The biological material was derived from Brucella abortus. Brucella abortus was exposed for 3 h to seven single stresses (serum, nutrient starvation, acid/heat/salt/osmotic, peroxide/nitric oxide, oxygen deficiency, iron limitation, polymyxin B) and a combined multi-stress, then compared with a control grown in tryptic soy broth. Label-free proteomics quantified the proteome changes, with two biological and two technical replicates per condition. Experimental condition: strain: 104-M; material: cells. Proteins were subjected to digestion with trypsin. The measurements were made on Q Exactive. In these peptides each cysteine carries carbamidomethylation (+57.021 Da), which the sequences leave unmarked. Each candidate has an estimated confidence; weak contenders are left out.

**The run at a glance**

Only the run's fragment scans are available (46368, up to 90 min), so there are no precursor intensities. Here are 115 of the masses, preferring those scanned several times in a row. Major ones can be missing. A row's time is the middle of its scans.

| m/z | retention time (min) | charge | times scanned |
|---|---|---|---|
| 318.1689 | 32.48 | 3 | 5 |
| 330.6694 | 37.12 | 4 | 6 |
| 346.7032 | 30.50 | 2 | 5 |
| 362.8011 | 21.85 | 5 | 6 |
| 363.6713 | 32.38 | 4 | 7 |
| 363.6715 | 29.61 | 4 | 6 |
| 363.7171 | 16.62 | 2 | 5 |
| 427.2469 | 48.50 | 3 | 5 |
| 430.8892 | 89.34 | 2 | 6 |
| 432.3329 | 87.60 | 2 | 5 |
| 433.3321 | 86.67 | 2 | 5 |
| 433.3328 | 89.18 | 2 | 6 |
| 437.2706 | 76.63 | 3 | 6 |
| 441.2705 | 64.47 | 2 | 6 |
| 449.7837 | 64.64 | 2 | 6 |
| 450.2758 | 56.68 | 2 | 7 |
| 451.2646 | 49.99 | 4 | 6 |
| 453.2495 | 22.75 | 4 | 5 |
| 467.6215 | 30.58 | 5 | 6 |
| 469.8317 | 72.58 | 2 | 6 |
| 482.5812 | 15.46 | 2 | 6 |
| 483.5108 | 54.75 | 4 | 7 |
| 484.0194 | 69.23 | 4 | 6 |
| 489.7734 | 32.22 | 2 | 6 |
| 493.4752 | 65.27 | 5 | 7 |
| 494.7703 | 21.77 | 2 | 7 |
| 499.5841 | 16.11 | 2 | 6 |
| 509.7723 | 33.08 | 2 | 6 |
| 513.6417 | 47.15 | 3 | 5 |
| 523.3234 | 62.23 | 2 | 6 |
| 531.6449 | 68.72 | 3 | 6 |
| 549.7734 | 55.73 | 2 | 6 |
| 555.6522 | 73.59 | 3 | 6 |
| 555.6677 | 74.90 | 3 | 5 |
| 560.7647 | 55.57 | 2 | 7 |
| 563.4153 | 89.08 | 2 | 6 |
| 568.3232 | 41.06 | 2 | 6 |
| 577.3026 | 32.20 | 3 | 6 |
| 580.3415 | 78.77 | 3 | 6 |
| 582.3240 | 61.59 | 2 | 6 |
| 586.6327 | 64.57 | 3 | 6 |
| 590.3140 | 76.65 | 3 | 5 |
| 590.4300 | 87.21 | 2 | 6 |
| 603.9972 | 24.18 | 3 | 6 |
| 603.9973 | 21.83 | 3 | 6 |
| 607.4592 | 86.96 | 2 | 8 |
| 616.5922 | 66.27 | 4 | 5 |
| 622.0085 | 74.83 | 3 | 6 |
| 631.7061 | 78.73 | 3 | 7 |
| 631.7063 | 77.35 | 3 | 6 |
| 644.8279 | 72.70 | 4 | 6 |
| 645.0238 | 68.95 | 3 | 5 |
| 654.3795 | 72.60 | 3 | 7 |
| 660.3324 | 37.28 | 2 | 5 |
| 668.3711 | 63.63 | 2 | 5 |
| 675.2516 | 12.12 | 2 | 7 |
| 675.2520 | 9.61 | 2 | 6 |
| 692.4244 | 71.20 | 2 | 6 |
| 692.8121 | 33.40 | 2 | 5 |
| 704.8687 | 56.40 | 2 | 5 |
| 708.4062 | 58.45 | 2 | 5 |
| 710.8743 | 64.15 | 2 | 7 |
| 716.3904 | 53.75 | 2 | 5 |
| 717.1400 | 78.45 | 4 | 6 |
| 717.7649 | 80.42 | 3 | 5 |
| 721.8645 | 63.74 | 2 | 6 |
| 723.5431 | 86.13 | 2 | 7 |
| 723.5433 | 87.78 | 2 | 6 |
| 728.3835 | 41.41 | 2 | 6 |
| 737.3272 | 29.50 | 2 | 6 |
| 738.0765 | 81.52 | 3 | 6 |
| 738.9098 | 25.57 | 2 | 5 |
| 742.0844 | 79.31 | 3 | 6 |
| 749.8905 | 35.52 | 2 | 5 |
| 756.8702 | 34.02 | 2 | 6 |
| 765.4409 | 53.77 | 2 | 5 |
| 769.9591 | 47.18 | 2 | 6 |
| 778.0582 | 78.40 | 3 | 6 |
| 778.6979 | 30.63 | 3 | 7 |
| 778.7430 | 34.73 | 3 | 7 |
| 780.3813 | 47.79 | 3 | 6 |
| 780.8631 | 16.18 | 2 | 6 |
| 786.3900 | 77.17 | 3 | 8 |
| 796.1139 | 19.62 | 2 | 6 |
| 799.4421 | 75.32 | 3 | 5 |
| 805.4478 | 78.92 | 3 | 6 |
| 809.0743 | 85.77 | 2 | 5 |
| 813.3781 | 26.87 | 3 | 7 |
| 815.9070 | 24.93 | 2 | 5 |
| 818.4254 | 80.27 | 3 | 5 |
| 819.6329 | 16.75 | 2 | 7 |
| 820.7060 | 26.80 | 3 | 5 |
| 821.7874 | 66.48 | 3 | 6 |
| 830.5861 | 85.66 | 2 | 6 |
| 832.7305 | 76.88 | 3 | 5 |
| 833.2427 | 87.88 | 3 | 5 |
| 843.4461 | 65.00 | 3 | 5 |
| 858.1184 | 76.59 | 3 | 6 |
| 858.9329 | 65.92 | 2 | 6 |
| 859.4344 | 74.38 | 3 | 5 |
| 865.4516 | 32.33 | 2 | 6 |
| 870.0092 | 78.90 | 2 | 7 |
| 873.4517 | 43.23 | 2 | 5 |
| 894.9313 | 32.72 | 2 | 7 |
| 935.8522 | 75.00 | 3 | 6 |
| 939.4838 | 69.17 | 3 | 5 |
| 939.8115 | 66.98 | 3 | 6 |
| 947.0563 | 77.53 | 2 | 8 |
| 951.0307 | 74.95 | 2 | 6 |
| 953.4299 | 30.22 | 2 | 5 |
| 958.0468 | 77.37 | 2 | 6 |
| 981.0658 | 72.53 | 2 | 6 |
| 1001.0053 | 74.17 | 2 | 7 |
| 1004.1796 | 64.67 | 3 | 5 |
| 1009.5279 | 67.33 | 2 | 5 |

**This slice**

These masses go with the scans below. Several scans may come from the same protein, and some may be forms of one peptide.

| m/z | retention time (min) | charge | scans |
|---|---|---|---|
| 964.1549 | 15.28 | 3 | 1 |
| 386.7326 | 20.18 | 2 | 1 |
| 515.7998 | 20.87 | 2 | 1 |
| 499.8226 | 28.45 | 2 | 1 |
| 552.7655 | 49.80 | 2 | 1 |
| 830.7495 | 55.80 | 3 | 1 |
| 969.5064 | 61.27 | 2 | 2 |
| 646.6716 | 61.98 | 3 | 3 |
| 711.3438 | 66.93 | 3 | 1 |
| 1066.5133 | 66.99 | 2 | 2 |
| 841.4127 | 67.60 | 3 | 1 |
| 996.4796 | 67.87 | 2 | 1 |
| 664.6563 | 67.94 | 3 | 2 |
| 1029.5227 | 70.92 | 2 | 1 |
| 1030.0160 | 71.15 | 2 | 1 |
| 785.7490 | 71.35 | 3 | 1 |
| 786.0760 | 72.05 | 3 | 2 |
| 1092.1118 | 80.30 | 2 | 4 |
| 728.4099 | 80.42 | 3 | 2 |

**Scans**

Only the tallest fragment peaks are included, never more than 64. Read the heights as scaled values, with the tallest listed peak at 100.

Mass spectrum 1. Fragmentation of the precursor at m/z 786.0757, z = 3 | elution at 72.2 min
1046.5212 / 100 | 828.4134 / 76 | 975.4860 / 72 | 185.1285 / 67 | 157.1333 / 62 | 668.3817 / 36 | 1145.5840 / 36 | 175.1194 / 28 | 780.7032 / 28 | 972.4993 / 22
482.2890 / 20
Identified fragments: y1 +R = 175.1194 | y4 +GLH = 482.2890 | y6 +SV = 668.3817 | y7 +C = 828.4134 | y8 +F = 975.4860 | y9 +A = 1046.5212 | y10 +V = 1145.5840 | y18++ = 972.4993 | b2 +AI = 185.1285 | a2 = 157.1333
Best candidate: AILN[+0.9840]GNTLGQDLVAFCSVGLHR
Chance of being right: 0.85
Protein: Lrp-1, leucine-responsive regulatory protein (lrp-1, Q57C11)

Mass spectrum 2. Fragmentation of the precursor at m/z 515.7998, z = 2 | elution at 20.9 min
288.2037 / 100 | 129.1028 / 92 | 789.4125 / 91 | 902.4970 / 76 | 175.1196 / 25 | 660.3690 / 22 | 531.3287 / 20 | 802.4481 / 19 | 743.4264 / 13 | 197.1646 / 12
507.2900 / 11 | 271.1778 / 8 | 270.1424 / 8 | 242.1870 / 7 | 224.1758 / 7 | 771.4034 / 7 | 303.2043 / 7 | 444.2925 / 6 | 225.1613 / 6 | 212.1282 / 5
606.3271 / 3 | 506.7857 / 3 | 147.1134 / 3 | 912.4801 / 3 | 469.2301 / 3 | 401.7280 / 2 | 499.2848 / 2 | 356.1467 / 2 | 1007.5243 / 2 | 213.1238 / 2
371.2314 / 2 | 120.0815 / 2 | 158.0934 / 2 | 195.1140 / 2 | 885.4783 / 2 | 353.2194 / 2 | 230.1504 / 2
Identified fragments: y1 +R = 175.1196 | y2 +I = 288.2037 | y4 +GV = 444.2925 | y5 +S = 531.3287 | y6 +E = 660.3690 | y7 +E = 789.4125 | y8 +L = 902.4970 | b2 +KL = 242.1870 | b3 +E = 371.2314 | y1-NH3 = 158.0934 | y2-NH3 = 271.1778 | y7-H2O = 771.4034 | y8-NH3 = 885.4783 | b2-H2O = 224.1758 | b2-NH3 = 225.1613 | b3-H2O = 353.2194 | prec-NH3++ = 507.2900
Best candidate: KLEESGVIR
Chance of being right: 0.99
Protein: Lrp-1, leucine-responsive regulatory protein (lrp-1, Q57C11)

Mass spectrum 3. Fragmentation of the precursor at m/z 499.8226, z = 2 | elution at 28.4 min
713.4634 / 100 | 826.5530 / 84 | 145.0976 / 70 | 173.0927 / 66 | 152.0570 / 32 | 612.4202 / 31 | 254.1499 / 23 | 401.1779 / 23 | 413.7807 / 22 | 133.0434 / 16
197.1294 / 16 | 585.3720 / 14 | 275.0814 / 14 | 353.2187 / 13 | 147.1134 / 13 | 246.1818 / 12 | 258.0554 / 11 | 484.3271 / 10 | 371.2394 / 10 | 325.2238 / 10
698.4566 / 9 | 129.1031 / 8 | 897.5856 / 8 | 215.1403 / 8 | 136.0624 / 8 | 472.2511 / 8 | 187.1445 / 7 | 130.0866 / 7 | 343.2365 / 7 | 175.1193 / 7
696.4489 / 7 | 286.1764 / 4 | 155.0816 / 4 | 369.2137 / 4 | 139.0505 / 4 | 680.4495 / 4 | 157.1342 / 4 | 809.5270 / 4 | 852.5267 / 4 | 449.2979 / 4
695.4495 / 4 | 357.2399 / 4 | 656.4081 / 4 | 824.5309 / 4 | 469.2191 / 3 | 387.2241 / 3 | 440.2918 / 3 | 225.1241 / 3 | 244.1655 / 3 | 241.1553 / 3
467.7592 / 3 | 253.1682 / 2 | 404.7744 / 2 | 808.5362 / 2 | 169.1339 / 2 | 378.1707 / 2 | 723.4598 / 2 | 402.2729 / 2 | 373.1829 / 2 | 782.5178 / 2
Identified fragments: y1 +K = 147.1134 | y2 +V = 246.1818 | y3 +P = 343.2365 | y5 +IR = 612.4202 | y6 +T = 713.4634 | y6++ = 357.2399 | y7 +L = 826.5530 | y7++ = 413.7807 | y8 +A = 897.5856 | y8++ = 449.2979 | b2 +TA = 173.0927 | b3 +L = 286.1764 | b4 +T = 387.2241 | b6 +IR = 656.4081 | b8 +PV = 852.5267 | y1-H2O = 129.1031 | y1-NH3 = 130.0866 | y3-H2O = 325.2238 | y6-H2O = 695.4495 | y6-NH3 = 696.4489 | y7-H2O = 808.5362 | y7-NH3 = 809.5270 | y7-H2O++ = 404.7744 | y8-H2O++ = 440.2918 | b2-H2O = 155.0816 | b4-H2O = 369.2137 | a2 = 145.0976 | a8 = 824.5309 | int PV-CO = 169.1339 | int LT-CO = 187.1445 | int PV = 197.1294 | int LT = 215.1403 | int TIR = 371.2394 | int LTIR = 484.3271
Best candidate: TALTIRPVK
Chance of being right: 0.99
Protein: Lrp-1, leucine-responsive regulatory protein (lrp-1, Q57C11)

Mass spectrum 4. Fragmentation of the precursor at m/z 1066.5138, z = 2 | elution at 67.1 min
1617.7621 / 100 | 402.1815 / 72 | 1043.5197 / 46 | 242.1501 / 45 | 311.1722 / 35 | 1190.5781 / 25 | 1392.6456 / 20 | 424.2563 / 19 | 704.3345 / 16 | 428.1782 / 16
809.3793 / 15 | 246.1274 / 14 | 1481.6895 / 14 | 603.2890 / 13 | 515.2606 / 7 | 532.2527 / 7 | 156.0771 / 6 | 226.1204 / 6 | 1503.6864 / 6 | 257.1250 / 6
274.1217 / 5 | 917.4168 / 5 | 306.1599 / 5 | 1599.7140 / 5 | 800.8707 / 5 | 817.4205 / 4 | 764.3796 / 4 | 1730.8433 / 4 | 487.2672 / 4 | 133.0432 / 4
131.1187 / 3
Identified fragments: y1 +H = 156.0771 | y2 +T = 257.1250 | y5 +GAF = 532.2527 | y6 +A = 603.2890 | y7 +T = 704.3345 | y8 +L = 817.4205 | y10 +PE = 1043.5197 | y11 +F = 1190.5781 | y13 +SD = 1392.6456 | y15 +PQ = 1617.7621 | y15++ = 809.3793 | y16 +L = 1730.8433 | b2 +LQ = 242.1501 | b3 +C = 402.1815 | b4 +L = 515.2606 | y14-NH3 = 1503.6864 | y15-NH3++ = 800.8707 | a4 = 487.2672 | int PQ = 226.1204 | int CL-CO = 246.1274 | int CL = 274.1217 | int PQSD = 428.1782 | immonium C(cam) = 133.0432
Best candidate: LQCLPQSDFPELTAGAFTH
Chance of being right: 0.99
Protein: Beta sliding clamp (dnaN, Q57G09)

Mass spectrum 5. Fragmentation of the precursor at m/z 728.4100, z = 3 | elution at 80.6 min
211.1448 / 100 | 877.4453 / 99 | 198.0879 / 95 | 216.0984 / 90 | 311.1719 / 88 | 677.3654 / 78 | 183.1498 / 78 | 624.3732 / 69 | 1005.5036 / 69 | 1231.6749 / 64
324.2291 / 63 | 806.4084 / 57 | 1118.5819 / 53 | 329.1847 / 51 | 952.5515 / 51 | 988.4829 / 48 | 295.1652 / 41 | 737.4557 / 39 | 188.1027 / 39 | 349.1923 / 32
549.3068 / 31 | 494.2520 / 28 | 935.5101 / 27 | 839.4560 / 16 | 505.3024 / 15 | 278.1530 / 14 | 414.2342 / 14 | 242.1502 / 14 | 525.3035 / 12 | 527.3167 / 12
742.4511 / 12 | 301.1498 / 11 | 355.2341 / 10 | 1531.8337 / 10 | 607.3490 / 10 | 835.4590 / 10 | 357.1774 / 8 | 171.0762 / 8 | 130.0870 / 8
Identified fragments: y2 +MK = 278.1530 | y3 +A = 349.1923 | y5 +SL = 549.3068 | y7 +GA = 677.3654 | y8 +E = 806.4084 | y9 +A = 877.4453 | y10 +Q = 1005.5036 | y11 +L = 1118.5819 | y12 +L = 1231.6749 | y15 +SNV = 1531.8337 | b2 +NT = 216.0984 | b3 +I = 329.1847 | b9 = 952.5515 | y1-NH3 = 130.0870 | y10-NH3 = 988.4829 | y10-H2O++ = 494.2520 | b2-H2O = 198.0879 | b3-H2O = 311.1719 | b8-H2O = 835.4590 | b9-NH3 = 935.5101 | a2 = 188.1027 | int IP-CO = 183.1498 | int IP = 211.1448 | int LQ = 242.1502 | int SNV = 301.1498 | int IPI = 324.2291 | int LLQ = 355.2341 | int LSNV = 414.2342 | int PILSN = 525.3035 | int PILSNV = 624.3732
Best candidate: NTIPILSNVLLQAEGASLAMK
Chance of being right: 0.99
Protein: Beta sliding clamp (dnaN, Q57G09)

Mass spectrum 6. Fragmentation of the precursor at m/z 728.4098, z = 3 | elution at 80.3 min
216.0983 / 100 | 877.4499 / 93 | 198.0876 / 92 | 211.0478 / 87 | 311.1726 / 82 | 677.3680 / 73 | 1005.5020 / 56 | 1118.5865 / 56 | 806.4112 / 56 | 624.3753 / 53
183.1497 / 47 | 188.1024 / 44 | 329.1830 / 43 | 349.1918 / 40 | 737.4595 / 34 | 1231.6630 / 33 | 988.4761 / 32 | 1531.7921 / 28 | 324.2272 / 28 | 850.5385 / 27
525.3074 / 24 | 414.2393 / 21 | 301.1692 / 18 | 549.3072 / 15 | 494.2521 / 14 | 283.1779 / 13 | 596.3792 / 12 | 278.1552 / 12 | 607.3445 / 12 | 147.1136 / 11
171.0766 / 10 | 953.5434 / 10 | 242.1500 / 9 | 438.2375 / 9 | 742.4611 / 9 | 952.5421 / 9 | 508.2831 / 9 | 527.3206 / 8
The same precursor as scan 5 and at about the same time. The peaks in common include scan 5's y3, y5, y7, y8, y9, y10, y11 and y12.
Identified fragments: y1 +K = 147.1136 | y2 +M = 278.1552 | y3 +A = 349.1918 | y5 +SL = 549.3072 | y7 +GA = 677.3680 | y8 +E = 806.4112 | y9 +A = 877.4499 | y10 +Q = 1005.5020 | y11 +L = 1118.5865 | y12 +L = 1231.6630 | y15 +SNV = 1531.7921 | b2 +NT = 216.0983 | b3 +I = 329.1830 | b9 = 952.5421 | y10-NH3 = 988.4761 | y10-H2O++ = 494.2521 | y12-H2O++ = 607.3445 | b2-H2O = 198.0876 | b3-H2O = 311.1726 | a2 = 188.1024 | int LQ = 242.1500 | int IPI = 324.2272 | int LSNV = 414.2393 | int PILSN = 525.3074 | int PILSNV = 624.3753 | b9 M+1 = 953.5434
Best candidate: NTIPILSNVLLQAEGASLAMK
Chance of being right: 0.99
Protein: Beta sliding clamp (dnaN, Q57G09)

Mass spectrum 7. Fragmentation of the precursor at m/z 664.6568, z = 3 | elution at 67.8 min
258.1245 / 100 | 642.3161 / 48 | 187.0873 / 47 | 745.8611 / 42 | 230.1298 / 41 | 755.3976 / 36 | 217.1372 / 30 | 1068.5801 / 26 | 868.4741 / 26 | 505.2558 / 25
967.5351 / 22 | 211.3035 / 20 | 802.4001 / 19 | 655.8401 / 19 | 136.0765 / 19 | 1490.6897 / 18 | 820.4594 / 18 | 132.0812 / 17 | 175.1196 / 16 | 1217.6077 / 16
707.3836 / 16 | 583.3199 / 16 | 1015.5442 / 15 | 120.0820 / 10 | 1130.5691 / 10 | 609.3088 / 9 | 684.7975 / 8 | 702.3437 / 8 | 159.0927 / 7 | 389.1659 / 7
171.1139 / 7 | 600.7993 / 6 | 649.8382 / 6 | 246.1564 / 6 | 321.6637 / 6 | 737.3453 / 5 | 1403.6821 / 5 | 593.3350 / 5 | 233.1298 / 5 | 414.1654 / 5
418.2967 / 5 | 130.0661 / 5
Identified fragments: y1 +R = 175.1196 | y2 +A = 246.1564 | y4 +CV = 505.2558 | y5 +H = 642.3161 | y5++ = 321.6637 | y6 +L = 755.3976 | y7 +L = 868.4741 | y8 +F = 1015.5442 | y9 +D = 1130.5691 | y10 +S = 1217.6077 | y10++ = 609.3088 | y12 +GE = 1403.6821 | y12++ = 702.3437 | y13 +S = 1490.6897 | y13++ = 745.8611 | y14++ +I = 802.4001 | b2 +AW = 258.1245 | b3 +M = 389.1659 | y10-NH3++ = 600.7993 | y13-NH3++ = 737.3453 | a2 = 230.1298 | int VA = 171.1139 | immonium F = 120.0820 | immonium W = 159.0927
Best candidate: AWMISGESDFLLHCVAR
Chance of being right: 0.99
Protein: Lrp-1, leucine-responsive regulatory protein (lrp-1, Q57C11)

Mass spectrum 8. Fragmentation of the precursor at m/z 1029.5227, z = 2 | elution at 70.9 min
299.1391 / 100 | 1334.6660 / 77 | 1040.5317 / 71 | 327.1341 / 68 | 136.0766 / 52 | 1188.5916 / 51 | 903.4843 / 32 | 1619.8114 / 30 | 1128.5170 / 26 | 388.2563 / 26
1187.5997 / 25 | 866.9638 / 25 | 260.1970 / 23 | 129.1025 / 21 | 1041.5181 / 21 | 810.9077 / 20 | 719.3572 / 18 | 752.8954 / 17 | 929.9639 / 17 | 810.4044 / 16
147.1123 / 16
Identified fragments: y1 +K = 147.1123 | y2 +L = 260.1970 | y4 +GA = 388.2563 | y7 +ESD = 719.3572 | y9 +AI = 903.4843 | y10 +H = 1040.5317 | y11 +F = 1187.5997 | y12 +F = 1334.6660 | y14++ +GI = 752.8954 | b2 +YY = 327.1341 | y1-H2O = 129.1025 | a2 = 299.1391 | immonium Y = 136.0766
Best candidate: YYLNGIFFHAIESDGALK
Chance of being right: 0.99
Protein: Beta sliding clamp (dnaN, Q57G09)

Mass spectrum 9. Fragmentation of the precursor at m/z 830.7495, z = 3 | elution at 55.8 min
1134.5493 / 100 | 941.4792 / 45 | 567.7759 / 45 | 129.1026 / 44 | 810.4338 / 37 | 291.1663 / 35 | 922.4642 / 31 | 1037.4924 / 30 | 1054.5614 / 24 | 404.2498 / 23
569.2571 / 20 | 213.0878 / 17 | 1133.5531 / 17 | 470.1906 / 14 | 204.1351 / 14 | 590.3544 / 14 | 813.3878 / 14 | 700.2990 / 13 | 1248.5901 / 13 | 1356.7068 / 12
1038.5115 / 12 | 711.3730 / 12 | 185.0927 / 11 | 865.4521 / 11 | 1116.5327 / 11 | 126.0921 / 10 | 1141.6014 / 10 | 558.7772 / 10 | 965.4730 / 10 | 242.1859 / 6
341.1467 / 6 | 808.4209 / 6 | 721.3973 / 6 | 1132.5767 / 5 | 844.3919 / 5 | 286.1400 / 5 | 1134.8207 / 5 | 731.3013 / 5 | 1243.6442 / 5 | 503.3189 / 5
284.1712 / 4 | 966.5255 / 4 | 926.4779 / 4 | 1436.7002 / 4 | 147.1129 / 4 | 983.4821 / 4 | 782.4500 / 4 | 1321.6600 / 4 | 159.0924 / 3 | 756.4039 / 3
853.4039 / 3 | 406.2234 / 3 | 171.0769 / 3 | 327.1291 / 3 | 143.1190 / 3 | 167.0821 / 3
Identified fragments: y1 +K = 147.1129 | y2 +G = 204.1351 | y3 +S = 291.1663 | y4 +I = 404.2498 | y5 +V = 503.3189 | y6 +S = 590.3544 | y7 +M = 721.3973 | y8 +S = 808.4209 | y9 +G = 865.4521 | y10 +G = 922.4642 | y11 +D = 1037.4924 | y12 +P = 1134.5493 | y12++ = 567.7759 | y13 +N = 1248.5901 | b2 +KL = 242.1859 | b7 = 711.3730 | b8 +V = 810.4338 | b9 +M = 941.4792 | b10 +L = 1054.5614 | b11 +S = 1141.6014 | b13 +TN = 1356.7068 | b16++ +PDG = 813.3878 | y1-H2O = 129.1026 | y12-H2O = 1116.5327 | y12-H2O++ = 558.7772 | b14-NH3 = 1436.7002 | int PD-CO = 185.0927 | int PD = 213.0878 | int NPD = 327.1291 | int PDGA = 341.1467 | int PDGAE = 470.1906 | int PDGAEV = 569.2571
Best candidate: KLPDGAEVMLSTNPDGGSMSVISGK
Chance of being right: 0.99
Protein: Beta sliding clamp (dnaN, Q57G09)

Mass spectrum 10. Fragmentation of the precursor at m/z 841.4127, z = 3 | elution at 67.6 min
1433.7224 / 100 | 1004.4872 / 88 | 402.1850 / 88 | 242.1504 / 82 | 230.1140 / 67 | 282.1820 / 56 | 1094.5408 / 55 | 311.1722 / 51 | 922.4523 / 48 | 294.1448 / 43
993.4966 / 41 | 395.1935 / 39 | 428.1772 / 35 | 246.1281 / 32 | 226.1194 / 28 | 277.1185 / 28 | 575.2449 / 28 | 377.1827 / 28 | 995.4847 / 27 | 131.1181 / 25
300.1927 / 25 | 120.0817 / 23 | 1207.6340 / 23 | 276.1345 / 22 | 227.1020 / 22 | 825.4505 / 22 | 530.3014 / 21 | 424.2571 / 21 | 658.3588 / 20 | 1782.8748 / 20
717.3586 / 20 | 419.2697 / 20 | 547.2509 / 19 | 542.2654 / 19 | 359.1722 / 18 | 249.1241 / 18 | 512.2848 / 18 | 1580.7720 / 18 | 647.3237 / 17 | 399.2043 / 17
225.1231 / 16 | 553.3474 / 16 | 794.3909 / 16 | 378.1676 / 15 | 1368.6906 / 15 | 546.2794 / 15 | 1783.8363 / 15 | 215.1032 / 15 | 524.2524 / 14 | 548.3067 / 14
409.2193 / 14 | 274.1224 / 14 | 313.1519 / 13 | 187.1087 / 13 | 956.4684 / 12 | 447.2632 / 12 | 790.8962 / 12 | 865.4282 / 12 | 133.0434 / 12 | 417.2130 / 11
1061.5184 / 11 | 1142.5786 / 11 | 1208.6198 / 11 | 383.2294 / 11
Compared with scan 4, the neutral mass is about 390.20 Da heavier. Recurring here: that scan's b2 and b3. Moved by the same mass: scan 4's y1 to 546.2794 (y4 here), y2 to 647.3237 (y5 here), y5 to 922.4523 (y8 here), y6 to 993.4966 (y9 here), y7 to 1094.5408 (y10 here).
Identified fragments: y3 +SFR = 409.2193 | y4 +H = 546.2794 | y5 +T = 647.3237 | y6 +F = 794.3909 | y7 +A = 865.4282 | y8 +G = 922.4523 | y9 +A = 993.4966 | y10 +T = 1094.5408 | y11 +L = 1207.6340 | y13 +PE = 1433.7224 | y13++ = 717.3586 | y14 +F = 1580.7720 | y14++ = 790.8962 | y16 +SD = 1782.8748 | y18++ +PQ = 1004.4872 | b2 +LQ = 242.1504 | b3 +C = 402.1850 | y18-H2O++ = 995.4847 | b2-NH3 = 225.1231 | int PQ = 226.1194 | int PE = 227.1020 | int TAG = 230.1140 | int CL-CO = 246.1281 | int FT = 249.1241 | int CL = 274.1224 | int GAF = 276.1345 | int PQS = 313.1519 | int GAFT = 377.1827 | int PQSD = 428.1772 | int PQSDF = 575.2449 | immonium F = 120.0817 | immonium C(cam) = 133.0434
Best candidate: LQCLPQSDFPELTAGAFTHSFR
Chance of being right: 0.99
Protein: Beta sliding clamp (dnaN, Q57G09)

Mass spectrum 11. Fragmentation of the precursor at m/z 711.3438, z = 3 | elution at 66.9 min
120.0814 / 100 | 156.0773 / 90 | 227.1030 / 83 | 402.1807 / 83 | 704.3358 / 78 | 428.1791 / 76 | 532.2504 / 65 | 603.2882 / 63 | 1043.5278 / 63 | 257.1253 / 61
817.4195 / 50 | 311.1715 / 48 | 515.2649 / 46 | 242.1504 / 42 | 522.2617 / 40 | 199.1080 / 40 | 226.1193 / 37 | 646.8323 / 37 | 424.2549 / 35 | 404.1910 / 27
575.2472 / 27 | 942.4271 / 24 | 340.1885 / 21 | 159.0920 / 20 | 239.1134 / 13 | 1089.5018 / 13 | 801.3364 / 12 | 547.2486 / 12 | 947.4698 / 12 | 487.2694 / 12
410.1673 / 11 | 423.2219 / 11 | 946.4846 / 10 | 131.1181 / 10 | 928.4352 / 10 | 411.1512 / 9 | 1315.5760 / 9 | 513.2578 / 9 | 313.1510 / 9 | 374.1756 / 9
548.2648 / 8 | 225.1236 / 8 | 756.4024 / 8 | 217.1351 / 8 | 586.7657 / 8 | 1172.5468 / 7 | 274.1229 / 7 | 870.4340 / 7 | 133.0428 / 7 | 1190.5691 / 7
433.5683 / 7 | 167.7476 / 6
Same neutral mass as scan 4, in a different charge state and at about the same time. Shared peaks include scan 4's y1, y2, y5, y6, y7, y8, y10 and y11.
Identified fragments: y1 +H = 156.0773 | y2 +T = 257.1253 | y3 +F = 404.1910 | y5 +GA = 532.2504 | y6 +A = 603.2882 | y7 +T = 704.3358 | y8 +L = 817.4195 | y10 +PE = 1043.5278 | y10++ = 522.2617 | y11 +F = 1190.5691 | b2 +LQ = 242.1504 | b3 +C = 402.1807 | b4 +L = 515.2649 | b8 = 942.4271 | b9 +F = 1089.5018 | y2-H2O = 239.1134 | y10-H2O++ = 513.2578 | b2-NH3 = 225.1236 | a4 = 487.2694 | int PE-CO = 199.1080 | int PQ = 226.1193 | int PE = 227.1030 | int CL = 274.1229 | int PQS = 313.1510 | int PEL = 340.1885 | int PQSD = 428.1791 | int PQSDF = 575.2472 | immonium F = 120.0814 | immonium C(cam) = 133.0428
Best candidate: LQCLPQSDFPELTAGAFTH
Chance of being right: 0.99
Protein: Beta sliding clamp (dnaN, Q57G09)

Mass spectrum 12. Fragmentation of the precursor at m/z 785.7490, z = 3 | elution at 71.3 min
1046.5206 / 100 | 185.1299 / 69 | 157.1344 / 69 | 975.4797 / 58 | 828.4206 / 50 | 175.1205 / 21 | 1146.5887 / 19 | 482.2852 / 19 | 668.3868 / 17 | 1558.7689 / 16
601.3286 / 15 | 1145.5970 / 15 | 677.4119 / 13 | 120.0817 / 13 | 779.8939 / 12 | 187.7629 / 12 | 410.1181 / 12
Against scan 1, the neutral mass is about 0.98 Da lighter. The peaks in common include that scan's b2, y1, y4, y6, y7, y8, y9 and y10.
Identified fragments: y1 +R = 175.1205 | y4 +GLH = 482.2852 | y6 +SV = 668.3868 | y7 +C = 828.4206 | y8 +F = 975.4797 | y9 +A = 1046.5206 | y10 +V = 1145.5970 | y14 = 1558.7689 | y14++ = 779.8939 | b2 +AI = 185.1299 | a2 = 157.1344 | immonium F = 120.0817
Best candidate: AILNGNTLGQDLVAFCSVGLHR
Chance of being right: 0.90
Protein: Lrp-1, leucine-responsive regulatory protein (lrp-1, Q57C11)

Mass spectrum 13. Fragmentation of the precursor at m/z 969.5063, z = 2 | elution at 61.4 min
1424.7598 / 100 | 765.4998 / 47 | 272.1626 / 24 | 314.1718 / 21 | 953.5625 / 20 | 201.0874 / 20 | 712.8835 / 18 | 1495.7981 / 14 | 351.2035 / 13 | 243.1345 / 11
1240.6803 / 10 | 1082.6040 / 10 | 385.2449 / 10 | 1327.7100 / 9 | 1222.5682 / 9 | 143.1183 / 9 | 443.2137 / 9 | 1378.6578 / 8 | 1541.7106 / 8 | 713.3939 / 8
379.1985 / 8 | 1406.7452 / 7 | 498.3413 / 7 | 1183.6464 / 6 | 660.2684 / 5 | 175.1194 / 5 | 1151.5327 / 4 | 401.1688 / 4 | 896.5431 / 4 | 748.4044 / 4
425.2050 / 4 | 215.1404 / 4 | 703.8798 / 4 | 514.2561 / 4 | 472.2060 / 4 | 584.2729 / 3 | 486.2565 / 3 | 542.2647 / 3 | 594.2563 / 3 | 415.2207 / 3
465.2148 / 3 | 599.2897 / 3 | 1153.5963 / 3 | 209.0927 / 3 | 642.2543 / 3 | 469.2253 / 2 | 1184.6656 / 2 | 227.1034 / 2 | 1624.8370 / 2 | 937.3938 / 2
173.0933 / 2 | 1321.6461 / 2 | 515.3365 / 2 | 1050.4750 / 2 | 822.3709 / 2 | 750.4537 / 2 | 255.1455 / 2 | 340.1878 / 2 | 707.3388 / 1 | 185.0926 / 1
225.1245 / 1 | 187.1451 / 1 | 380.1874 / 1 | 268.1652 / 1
Identified fragments: y1 +R = 175.1194 | y4 +IIP = 498.3413 | y7 +PGI = 765.4998 | y8 +M = 896.5431 | y9 +G = 953.5625 | y10 +E = 1082.6040 | y11 +T = 1183.6464 | y12 +G = 1240.6803 | y13 +S = 1327.7100 | y14 +P = 1424.7598 | y14++ = 712.8835 | y15 +A = 1495.7981 | y15++ = 748.4044 | y16 +E = 1624.8370 | b2 +AE = 201.0874 | b3 +L = 314.1718 | b4 +E = 443.2137 | b5 +A = 514.2561 | y2-NH3 = 255.1455 | y14-H2O = 1406.7452 | y14-H2O++ = 703.8798 | b4-H2O = 425.2050 | a2 = 173.0933 | a4 = 415.2207 | a5 = 486.2565 | int PS = 185.0926 | int EL-CO = 215.1404 | int EL-H2O = 225.1245 | int EL = 243.1345 | int PGI = 268.1652 | int PSGTE = 472.2060
Best candidate: AELEAPSGTEGMPGIIIPR
Chance of being right: 0.99
Protein: Beta sliding clamp (dnaN, Q57G09)

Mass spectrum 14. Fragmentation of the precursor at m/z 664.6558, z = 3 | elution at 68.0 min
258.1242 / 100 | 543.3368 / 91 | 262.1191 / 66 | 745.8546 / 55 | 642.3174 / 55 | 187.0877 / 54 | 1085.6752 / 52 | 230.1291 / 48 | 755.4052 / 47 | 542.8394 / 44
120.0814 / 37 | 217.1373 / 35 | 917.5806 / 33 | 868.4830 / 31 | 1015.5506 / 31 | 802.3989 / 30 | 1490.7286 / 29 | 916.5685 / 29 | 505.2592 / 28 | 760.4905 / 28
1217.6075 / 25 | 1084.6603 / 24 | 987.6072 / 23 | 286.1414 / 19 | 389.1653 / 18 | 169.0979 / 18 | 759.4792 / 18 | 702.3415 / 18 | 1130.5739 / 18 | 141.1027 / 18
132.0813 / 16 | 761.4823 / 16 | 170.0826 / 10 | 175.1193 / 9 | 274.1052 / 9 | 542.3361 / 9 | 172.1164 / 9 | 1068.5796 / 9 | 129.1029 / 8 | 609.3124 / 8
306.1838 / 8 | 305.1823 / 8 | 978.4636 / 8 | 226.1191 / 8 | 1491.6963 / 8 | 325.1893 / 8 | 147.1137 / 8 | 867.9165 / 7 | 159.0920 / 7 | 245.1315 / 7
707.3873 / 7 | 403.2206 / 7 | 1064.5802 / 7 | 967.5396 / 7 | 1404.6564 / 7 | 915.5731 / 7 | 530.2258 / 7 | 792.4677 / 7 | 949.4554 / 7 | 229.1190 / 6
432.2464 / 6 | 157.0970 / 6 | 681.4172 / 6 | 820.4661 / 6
The same precursor as scan 7 and at about the same time. The peaks in common include scan 7's y7, y8, y9, y10, y10++, y12++, y13++ and y14++.
Identified fragments: y1 +R = 175.1193 | y4 +CVA = 505.2592 | y5 +H = 642.3174 | y6 +L = 755.4052 | y7 +L = 868.4830 | y8 +F = 1015.5506 | y9 +D = 1130.5739 | y10 +S = 1217.6075 | y10++ = 609.3124 | y12++ +GE = 702.3415 | y13 +S = 1490.7286 | y13++ = 745.8546 | y14++ +I = 802.3989 | y15++ +M = 867.9165 | b2 +AW = 258.1242 | b3 +M = 389.1653 | a2 = 230.1291 | int MI-CO = 217.1373 | int MI = 245.1315 | int SGE = 274.1052 | immonium F = 120.0814 | immonium W = 159.0920
Best candidate: AWMISGESDFLLHCVAR
Chance of being right: 0.99
Protein: Lrp-1, leucine-responsive regulatory protein (lrp-1, Q57C11)

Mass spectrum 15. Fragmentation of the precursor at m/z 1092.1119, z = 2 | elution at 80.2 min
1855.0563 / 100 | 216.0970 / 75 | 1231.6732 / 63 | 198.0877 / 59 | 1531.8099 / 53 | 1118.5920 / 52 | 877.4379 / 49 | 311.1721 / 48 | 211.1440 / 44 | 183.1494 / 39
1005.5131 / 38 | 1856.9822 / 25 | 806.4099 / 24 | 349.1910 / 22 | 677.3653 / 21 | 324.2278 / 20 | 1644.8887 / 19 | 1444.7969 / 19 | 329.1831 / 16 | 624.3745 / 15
Same neutral mass as scan 5, in a different charge state and at about the same time. Shared peaks include that scan's y3, y7, y8, y9, y10, y11, y12 and y15.
Identified fragments: y3 +AMK = 349.1910 | y7 = 677.3653 | y8 +E = 806.4099 | y9 +A = 877.4379 | y10 +Q = 1005.5131 | y11 +L = 1118.5920 | y12 +L = 1231.6732 | y14 +NV = 1444.7969 | y15 +S = 1531.8099 | y16 +L = 1644.8887 | y18 +PI = 1855.0563 | b2 +NT = 216.0970 | b3 +I = 329.1831 | b2-H2O = 198.0877 | b3-H2O = 311.1721 | int IP-CO = 183.1494 | int IP = 211.1440 | int IPI = 324.2278 | int PILSNV = 624.3745
Best candidate: NTIPILSNVLLQAEGASLAMK
Chance of being right: 0.99
Protein: Beta sliding clamp (dnaN, Q57G09)

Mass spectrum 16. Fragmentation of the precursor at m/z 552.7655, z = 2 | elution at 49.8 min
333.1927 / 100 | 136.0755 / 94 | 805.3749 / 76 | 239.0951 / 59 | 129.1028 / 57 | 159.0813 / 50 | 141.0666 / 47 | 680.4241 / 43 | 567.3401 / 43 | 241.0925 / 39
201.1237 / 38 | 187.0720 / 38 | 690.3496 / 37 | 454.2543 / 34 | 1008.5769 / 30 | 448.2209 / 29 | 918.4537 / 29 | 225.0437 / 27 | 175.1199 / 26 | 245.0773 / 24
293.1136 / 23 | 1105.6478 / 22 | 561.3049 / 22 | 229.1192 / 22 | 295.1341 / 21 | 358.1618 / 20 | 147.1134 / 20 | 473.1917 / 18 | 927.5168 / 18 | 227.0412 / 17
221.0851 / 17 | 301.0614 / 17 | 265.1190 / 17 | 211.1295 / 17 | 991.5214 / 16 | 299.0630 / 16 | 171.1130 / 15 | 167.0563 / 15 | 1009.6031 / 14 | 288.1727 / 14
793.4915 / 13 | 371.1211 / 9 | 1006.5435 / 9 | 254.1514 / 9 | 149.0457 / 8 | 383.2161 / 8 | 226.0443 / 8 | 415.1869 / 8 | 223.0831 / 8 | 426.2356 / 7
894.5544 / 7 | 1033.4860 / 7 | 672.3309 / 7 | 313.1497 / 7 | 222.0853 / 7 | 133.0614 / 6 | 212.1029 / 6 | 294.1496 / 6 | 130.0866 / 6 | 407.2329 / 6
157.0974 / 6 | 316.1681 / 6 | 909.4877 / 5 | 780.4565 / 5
Identified fragments: y1 +K = 147.1134 | y2 +W = 333.1927 | y3 +D = 448.2209 | y4 +I = 561.3049 | y5 +E = 690.3496 | y6 +D = 805.3749 | y7 +L = 918.4537 | y8 +D = 1033.4860 | b2 +AD = 187.0720 | b4 +LD = 415.1869 | y1-H2O = 129.1028 | y1-NH3 = 130.0866 | y2-NH3 = 316.1681 | y5-H2O = 672.3309 | int LDE = 358.1618 | int DLDE = 473.1917
Best candidate: ADLDEIDWK
Chance of being right: 0.99
Protein: Lrp-1, leucine-responsive regulatory protein (lrp-1, Q57C11)
Probably co-isolated: GVYETPGGTILLAAHR [z=3] - b2 = 157.0974 | y1 = 175.1199 | y3 = 383.2161 | y4 = 454.2543 | y5 = 567.3401 | y6 = 680.4241 | y8 = 894.5544 | y11 = 1105.6478

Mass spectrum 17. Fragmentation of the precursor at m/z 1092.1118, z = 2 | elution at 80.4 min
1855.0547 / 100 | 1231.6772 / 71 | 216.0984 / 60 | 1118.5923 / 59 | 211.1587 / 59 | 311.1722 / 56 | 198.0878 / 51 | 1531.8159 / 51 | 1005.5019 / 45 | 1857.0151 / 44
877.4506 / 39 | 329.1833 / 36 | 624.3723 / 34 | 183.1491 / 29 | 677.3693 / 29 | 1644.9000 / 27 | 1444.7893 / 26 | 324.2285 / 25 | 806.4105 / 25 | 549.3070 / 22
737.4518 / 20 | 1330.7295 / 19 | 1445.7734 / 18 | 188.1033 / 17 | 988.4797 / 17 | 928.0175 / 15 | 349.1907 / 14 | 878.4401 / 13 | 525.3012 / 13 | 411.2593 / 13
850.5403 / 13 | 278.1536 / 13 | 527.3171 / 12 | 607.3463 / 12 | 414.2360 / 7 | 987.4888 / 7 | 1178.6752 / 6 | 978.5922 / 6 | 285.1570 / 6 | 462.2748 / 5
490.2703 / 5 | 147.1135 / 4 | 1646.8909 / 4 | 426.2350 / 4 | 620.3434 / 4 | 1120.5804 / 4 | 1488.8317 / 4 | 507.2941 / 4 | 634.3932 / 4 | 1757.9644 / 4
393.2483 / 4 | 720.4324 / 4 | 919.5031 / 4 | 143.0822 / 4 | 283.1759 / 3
Same precursor as scan 15 and at about the same time. The peaks in common include scan 15's y9, y10, y11, y12, y14, y15, y16 and y18.
Identified fragments: y1 +K = 147.1135 | y2 +M = 278.1536 | y3 +A = 349.1907 | y4 +L = 462.2748 | y5 +S = 549.3070 | y6 +A = 620.3434 | y7 +G = 677.3693 | y8 +E = 806.4105 | y9 +A = 877.4506 | y10 +Q = 1005.5019 | y11 +L = 1118.5923 | y12 +L = 1231.6772 | y13 +V = 1330.7295 | y14 +N = 1444.7893 | y15 +S = 1531.8159 | y16 +L = 1644.9000 | y17 +I = 1757.9644 | y18 +P = 1855.0547 | y18++ = 928.0175 | b2 +NT = 216.0984 | b3 +I = 329.1833 | b4 +P = 426.2350 | y10-H2O = 987.4888 | y10-NH3 = 988.4797 | y18-NH3++ = 919.5031 | b2-H2O = 198.0878 | b3-H2O = 311.1722 | b6-H2O = 634.3932 | b14-H2O = 1488.8317 | a2 = 188.1033 | int IPI = 324.2285 | int PILS = 411.2593 | int LSNV = 414.2360 | int PILSN = 525.3012 | int PILSNV = 624.3723
Best candidate: NTIPILSNVLLQAEGASLAMK
Chance of being right: 0.99
Protein: Beta sliding clamp (dnaN, Q57G09)

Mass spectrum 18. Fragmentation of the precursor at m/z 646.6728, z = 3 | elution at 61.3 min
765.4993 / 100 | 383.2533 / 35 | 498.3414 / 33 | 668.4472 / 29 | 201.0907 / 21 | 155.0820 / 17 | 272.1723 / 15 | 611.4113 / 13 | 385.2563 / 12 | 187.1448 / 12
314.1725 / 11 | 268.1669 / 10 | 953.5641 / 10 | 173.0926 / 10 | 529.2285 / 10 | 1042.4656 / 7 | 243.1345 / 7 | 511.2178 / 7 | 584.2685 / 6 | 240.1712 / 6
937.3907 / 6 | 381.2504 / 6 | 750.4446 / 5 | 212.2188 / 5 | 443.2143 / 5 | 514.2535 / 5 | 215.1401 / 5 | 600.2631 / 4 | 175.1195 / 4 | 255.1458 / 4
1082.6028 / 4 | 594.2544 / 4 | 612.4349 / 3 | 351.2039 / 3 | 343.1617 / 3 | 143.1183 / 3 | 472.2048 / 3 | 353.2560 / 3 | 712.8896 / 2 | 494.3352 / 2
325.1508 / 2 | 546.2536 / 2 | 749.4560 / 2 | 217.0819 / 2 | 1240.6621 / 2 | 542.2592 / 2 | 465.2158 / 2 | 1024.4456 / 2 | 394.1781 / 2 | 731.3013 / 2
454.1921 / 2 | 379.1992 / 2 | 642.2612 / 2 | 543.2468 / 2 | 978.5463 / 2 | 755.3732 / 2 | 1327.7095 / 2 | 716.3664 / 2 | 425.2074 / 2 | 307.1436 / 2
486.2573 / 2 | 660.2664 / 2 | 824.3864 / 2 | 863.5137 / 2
Same neutral mass as scan 13, at another charge and at about the same time. Shared peaks include scan 13's b5, y1, y4, y7, y9, y10, y13 and y14++.
Identified fragments: y1 +R = 175.1195 | y2 +P = 272.1723 | y3 +I = 385.2563 | y4 +I = 498.3414 | y6 +GI = 668.4472 | y7 +P = 765.4993 | y7++ = 383.2533 | y9 +GM = 953.5641 | y10 +E = 1082.6028 | y13 +SGT = 1327.7095 | y14++ +P = 712.8896 | b2 +AE = 201.0907 | b3 +L = 314.1725 | b4 +E = 443.2143 | b5 +A = 514.2535 | b11 = 1042.4656 | y2-NH3 = 255.1458 | b4-H2O = 425.2074 | a2 = 173.0926 | a5 = 486.2573 | int PG = 155.0820 | int EL-CO = 215.1401 | int EL = 243.1345 | int PGI = 268.1669 | int PSGT = 343.1617 | int PGII = 381.2504 | int PSGTE = 472.2048 | int PGIII = 494.3352 | int PSGTEG = 529.2285
Best candidate: AELEAPSGTEGMPGIIIPR
Chance of being right: 0.99
Protein: Beta sliding clamp (dnaN, Q57G09)

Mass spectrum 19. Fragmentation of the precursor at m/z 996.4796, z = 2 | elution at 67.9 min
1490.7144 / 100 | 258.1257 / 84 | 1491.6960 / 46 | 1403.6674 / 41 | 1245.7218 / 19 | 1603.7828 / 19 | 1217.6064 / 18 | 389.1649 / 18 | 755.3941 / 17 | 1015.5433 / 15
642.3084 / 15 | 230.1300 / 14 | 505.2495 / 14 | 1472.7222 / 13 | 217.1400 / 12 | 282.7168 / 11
Same neutral mass as scan 14, at another charge and at about the same time. The peaks in common include that scan's b2, b3, y4, y5, y6, y8, y10 and y13.
Identified fragments: y4 = 505.2495 | y5 +H = 642.3084 | y6 +L = 755.3941 | y8 +FL = 1015.5433 | y10 +SD = 1217.6064 | y12 +GE = 1403.6674 | y13 +S = 1490.7144 | y14 +I = 1603.7828 | b2 +AW = 258.1257 | b3 +M = 389.1649 | a2 = 230.1300
Best candidate: AWMISGESDFLLHCVAR
Chance of being right: 0.99
Protein: Lrp-1, leucine-responsive regulatory protein (lrp-1, Q57C11)

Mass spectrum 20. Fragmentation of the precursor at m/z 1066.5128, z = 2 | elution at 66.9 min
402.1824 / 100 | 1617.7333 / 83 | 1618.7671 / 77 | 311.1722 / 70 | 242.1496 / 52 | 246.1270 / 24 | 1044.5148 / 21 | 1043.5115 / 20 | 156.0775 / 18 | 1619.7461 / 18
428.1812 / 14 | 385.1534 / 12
The same neutral mass as scan 11, at another charge and at about the same time. The peaks in common include scan 11's b2, b3, y1 and y10.
Identified fragments: y1 +H = 156.0775 | y10 = 1043.5115 | y15 = 1617.7333 | b2 +LQ = 242.1496 | b3 +C = 402.1824 | b3-NH3 = 385.1534 | y10 M+1 = 1044.5148
Best candidate: LQCLPQSDFPELTAGAFTH
Chance of being right: 0.90
Protein: Beta sliding clamp (dnaN, Q57G09)

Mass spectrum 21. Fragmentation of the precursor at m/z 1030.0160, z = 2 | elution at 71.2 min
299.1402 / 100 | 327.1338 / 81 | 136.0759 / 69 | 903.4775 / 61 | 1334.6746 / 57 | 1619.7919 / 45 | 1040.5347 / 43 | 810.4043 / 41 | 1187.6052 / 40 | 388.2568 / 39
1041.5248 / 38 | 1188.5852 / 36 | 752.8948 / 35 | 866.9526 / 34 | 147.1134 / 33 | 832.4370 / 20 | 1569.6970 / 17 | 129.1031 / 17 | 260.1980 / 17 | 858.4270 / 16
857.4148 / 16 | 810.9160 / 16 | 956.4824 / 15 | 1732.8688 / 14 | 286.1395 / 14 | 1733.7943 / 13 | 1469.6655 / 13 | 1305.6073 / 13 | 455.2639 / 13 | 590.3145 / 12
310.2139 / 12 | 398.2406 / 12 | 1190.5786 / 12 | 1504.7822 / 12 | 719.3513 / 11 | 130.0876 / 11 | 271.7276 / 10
Compared with scan 8, the neutral mass is about 0.99 Da heavier. The peaks in common include that scan's y2, y4, y7, y9, y10, y11, y12 and y14++.
Identified fragments: y1 +K = 147.1134 | y2 +L = 260.1980 | y4 +GA = 388.2568 | y6 +SD = 590.3145 | y7 +E = 719.3513 | y8 +I = 832.4370 | y9 +A = 903.4775 | y10 +H = 1040.5347 | y11 +F = 1187.6052 | y12 +F = 1334.6746 | y14 +GI = 1504.7822 | y14++ = 752.8948 | y15 +N[+0.9840] = 1619.7919 | y15++ = 810.4043 | y16 +L = 1732.8688 | y16++ = 866.9526 | b2 +YY = 327.1338 | y1-H2O = 129.1031 | y1-NH3 = 130.0876 | y16-NH3++ = 858.4270 | a2 = 299.1402 | int LN[+0.9840]G = 286.1395 | immonium Y = 136.0759
Best candidate: YYLN[+0.9840]GIFFHAIESDGALK
Chance of being right: 0.90
Protein: Beta sliding clamp (dnaN, Q57G09)

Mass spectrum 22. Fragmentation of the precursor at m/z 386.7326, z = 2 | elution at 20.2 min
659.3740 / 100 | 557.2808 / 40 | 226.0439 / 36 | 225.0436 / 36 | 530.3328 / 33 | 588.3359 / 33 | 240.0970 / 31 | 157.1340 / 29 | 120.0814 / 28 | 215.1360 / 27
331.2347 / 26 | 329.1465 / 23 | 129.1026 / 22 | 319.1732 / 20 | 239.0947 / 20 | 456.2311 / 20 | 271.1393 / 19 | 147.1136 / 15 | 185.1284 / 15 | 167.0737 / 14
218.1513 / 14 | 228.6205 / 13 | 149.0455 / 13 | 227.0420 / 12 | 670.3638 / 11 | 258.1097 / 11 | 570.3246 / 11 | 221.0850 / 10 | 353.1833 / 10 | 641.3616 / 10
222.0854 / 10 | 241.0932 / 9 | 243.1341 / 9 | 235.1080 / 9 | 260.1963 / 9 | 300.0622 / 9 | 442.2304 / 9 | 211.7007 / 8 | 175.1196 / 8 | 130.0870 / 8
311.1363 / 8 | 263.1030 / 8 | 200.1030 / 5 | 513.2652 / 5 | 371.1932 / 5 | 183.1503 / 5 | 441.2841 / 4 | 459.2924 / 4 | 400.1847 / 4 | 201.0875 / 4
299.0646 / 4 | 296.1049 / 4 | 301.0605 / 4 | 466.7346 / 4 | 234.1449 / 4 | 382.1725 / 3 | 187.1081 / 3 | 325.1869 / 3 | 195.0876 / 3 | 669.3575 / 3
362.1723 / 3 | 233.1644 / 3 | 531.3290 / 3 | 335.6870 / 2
Identified fragments: y1 +K = 147.1136 | y2 +A = 218.1513 | y3 +L = 331.2347 | y4 +Q = 459.2924 | y5 +E = 588.3359 | y6 +A = 659.3740 | b2 +LA = 185.1284 | b4 +EQ = 442.2304 | y1-H2O = 129.1026 | y1-NH3 = 130.0870 | y4-H2O = 441.2841 | y5-H2O = 570.3246 | y6-H2O = 641.3616 | a2 = 157.1340 | int AEQ-H2O = 311.1363 | int AEQ = 329.1465 | int EQL-H2O = 353.1833 | int EQL = 371.1932
Best candidate: LAEQLAK
Chance of being right: 0.80
Lower-ranked matches: IEAQALK [0.10]
More than one sequence is compatible with the scan.

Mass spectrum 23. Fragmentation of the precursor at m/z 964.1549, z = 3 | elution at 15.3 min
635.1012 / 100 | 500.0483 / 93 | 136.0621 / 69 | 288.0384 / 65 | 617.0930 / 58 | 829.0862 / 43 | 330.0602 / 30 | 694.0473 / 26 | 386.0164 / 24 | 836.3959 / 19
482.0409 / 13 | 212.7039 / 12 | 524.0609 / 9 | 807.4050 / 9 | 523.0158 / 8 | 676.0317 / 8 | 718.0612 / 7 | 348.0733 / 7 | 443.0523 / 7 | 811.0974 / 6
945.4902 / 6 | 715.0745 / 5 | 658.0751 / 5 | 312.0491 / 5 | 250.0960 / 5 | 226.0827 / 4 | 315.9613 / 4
Identified fragments: no assignments
Best candidate: unknown

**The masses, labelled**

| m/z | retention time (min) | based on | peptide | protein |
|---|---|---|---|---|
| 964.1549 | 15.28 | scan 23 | no label | - |
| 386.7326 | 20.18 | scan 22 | LAEQLAK (uncertain) | - |
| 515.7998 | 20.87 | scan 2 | KLEESGVIR | lrp-1 |
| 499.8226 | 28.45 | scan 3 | TALTIRPVK | lrp-1 |
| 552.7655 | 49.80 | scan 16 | ADLDEIDWK | lrp-1 |
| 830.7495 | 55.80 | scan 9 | KLPDGAEVMLSTNPDGGSMSVISGK | dnaN |
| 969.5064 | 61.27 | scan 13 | AELEAPSGTEGMPGIIIPR | dnaN |
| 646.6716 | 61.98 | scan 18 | AELEAPSGTEGMPGIIIPR | dnaN |
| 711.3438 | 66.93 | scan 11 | LQCLPQSDFPELTAGAFTH | dnaN |
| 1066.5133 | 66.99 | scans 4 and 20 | LQCLPQSDFPELTAGAFTH | dnaN |
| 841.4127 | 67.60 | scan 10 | LQCLPQSDFPELTAGAFTHSFR | dnaN |
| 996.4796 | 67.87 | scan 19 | AWMISGESDFLLHCVAR | lrp-1 |
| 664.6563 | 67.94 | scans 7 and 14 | AWMISGESDFLLHCVAR | lrp-1 |
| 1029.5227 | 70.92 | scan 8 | YYLNGIFFHAIESDGALK | dnaN |
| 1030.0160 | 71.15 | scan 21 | YYLN[+0.9840]GIFFHAIESDGALK | dnaN |
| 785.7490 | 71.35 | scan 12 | AILNGNTLGQDLVAFCSVGLHR | lrp-1 |
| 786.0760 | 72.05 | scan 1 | AILN[+0.9840]GNTLGQDLVAFCSVGLHR | lrp-1 |
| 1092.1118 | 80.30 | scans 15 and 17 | NTIPILSNVLLQAEGASLAMK | dnaN |
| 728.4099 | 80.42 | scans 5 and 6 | NTIPILSNVLLQAEGASLAMK | dnaN |

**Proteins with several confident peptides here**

- Scans 1, 2, 3, 7, 12, 14, 16 and 19: 5 peptides of Lrp-1, leucine-responsive regulatory protein (lrp-1, Q57C11). These scans cover residues 5-13, 46-54, 58-79, 101-117 and 141-149 of its 156 residues.
- Scans 4, 5, 6, 8, 9, 10, 11, 13, 15, 17, 18, 20 and 21: 6 peptides of Beta sliding clamp (dnaN, Q57G09). These scans cover residues 50-70, 105-129, 134-155, 179-196 and 210-228 of its 397 residues.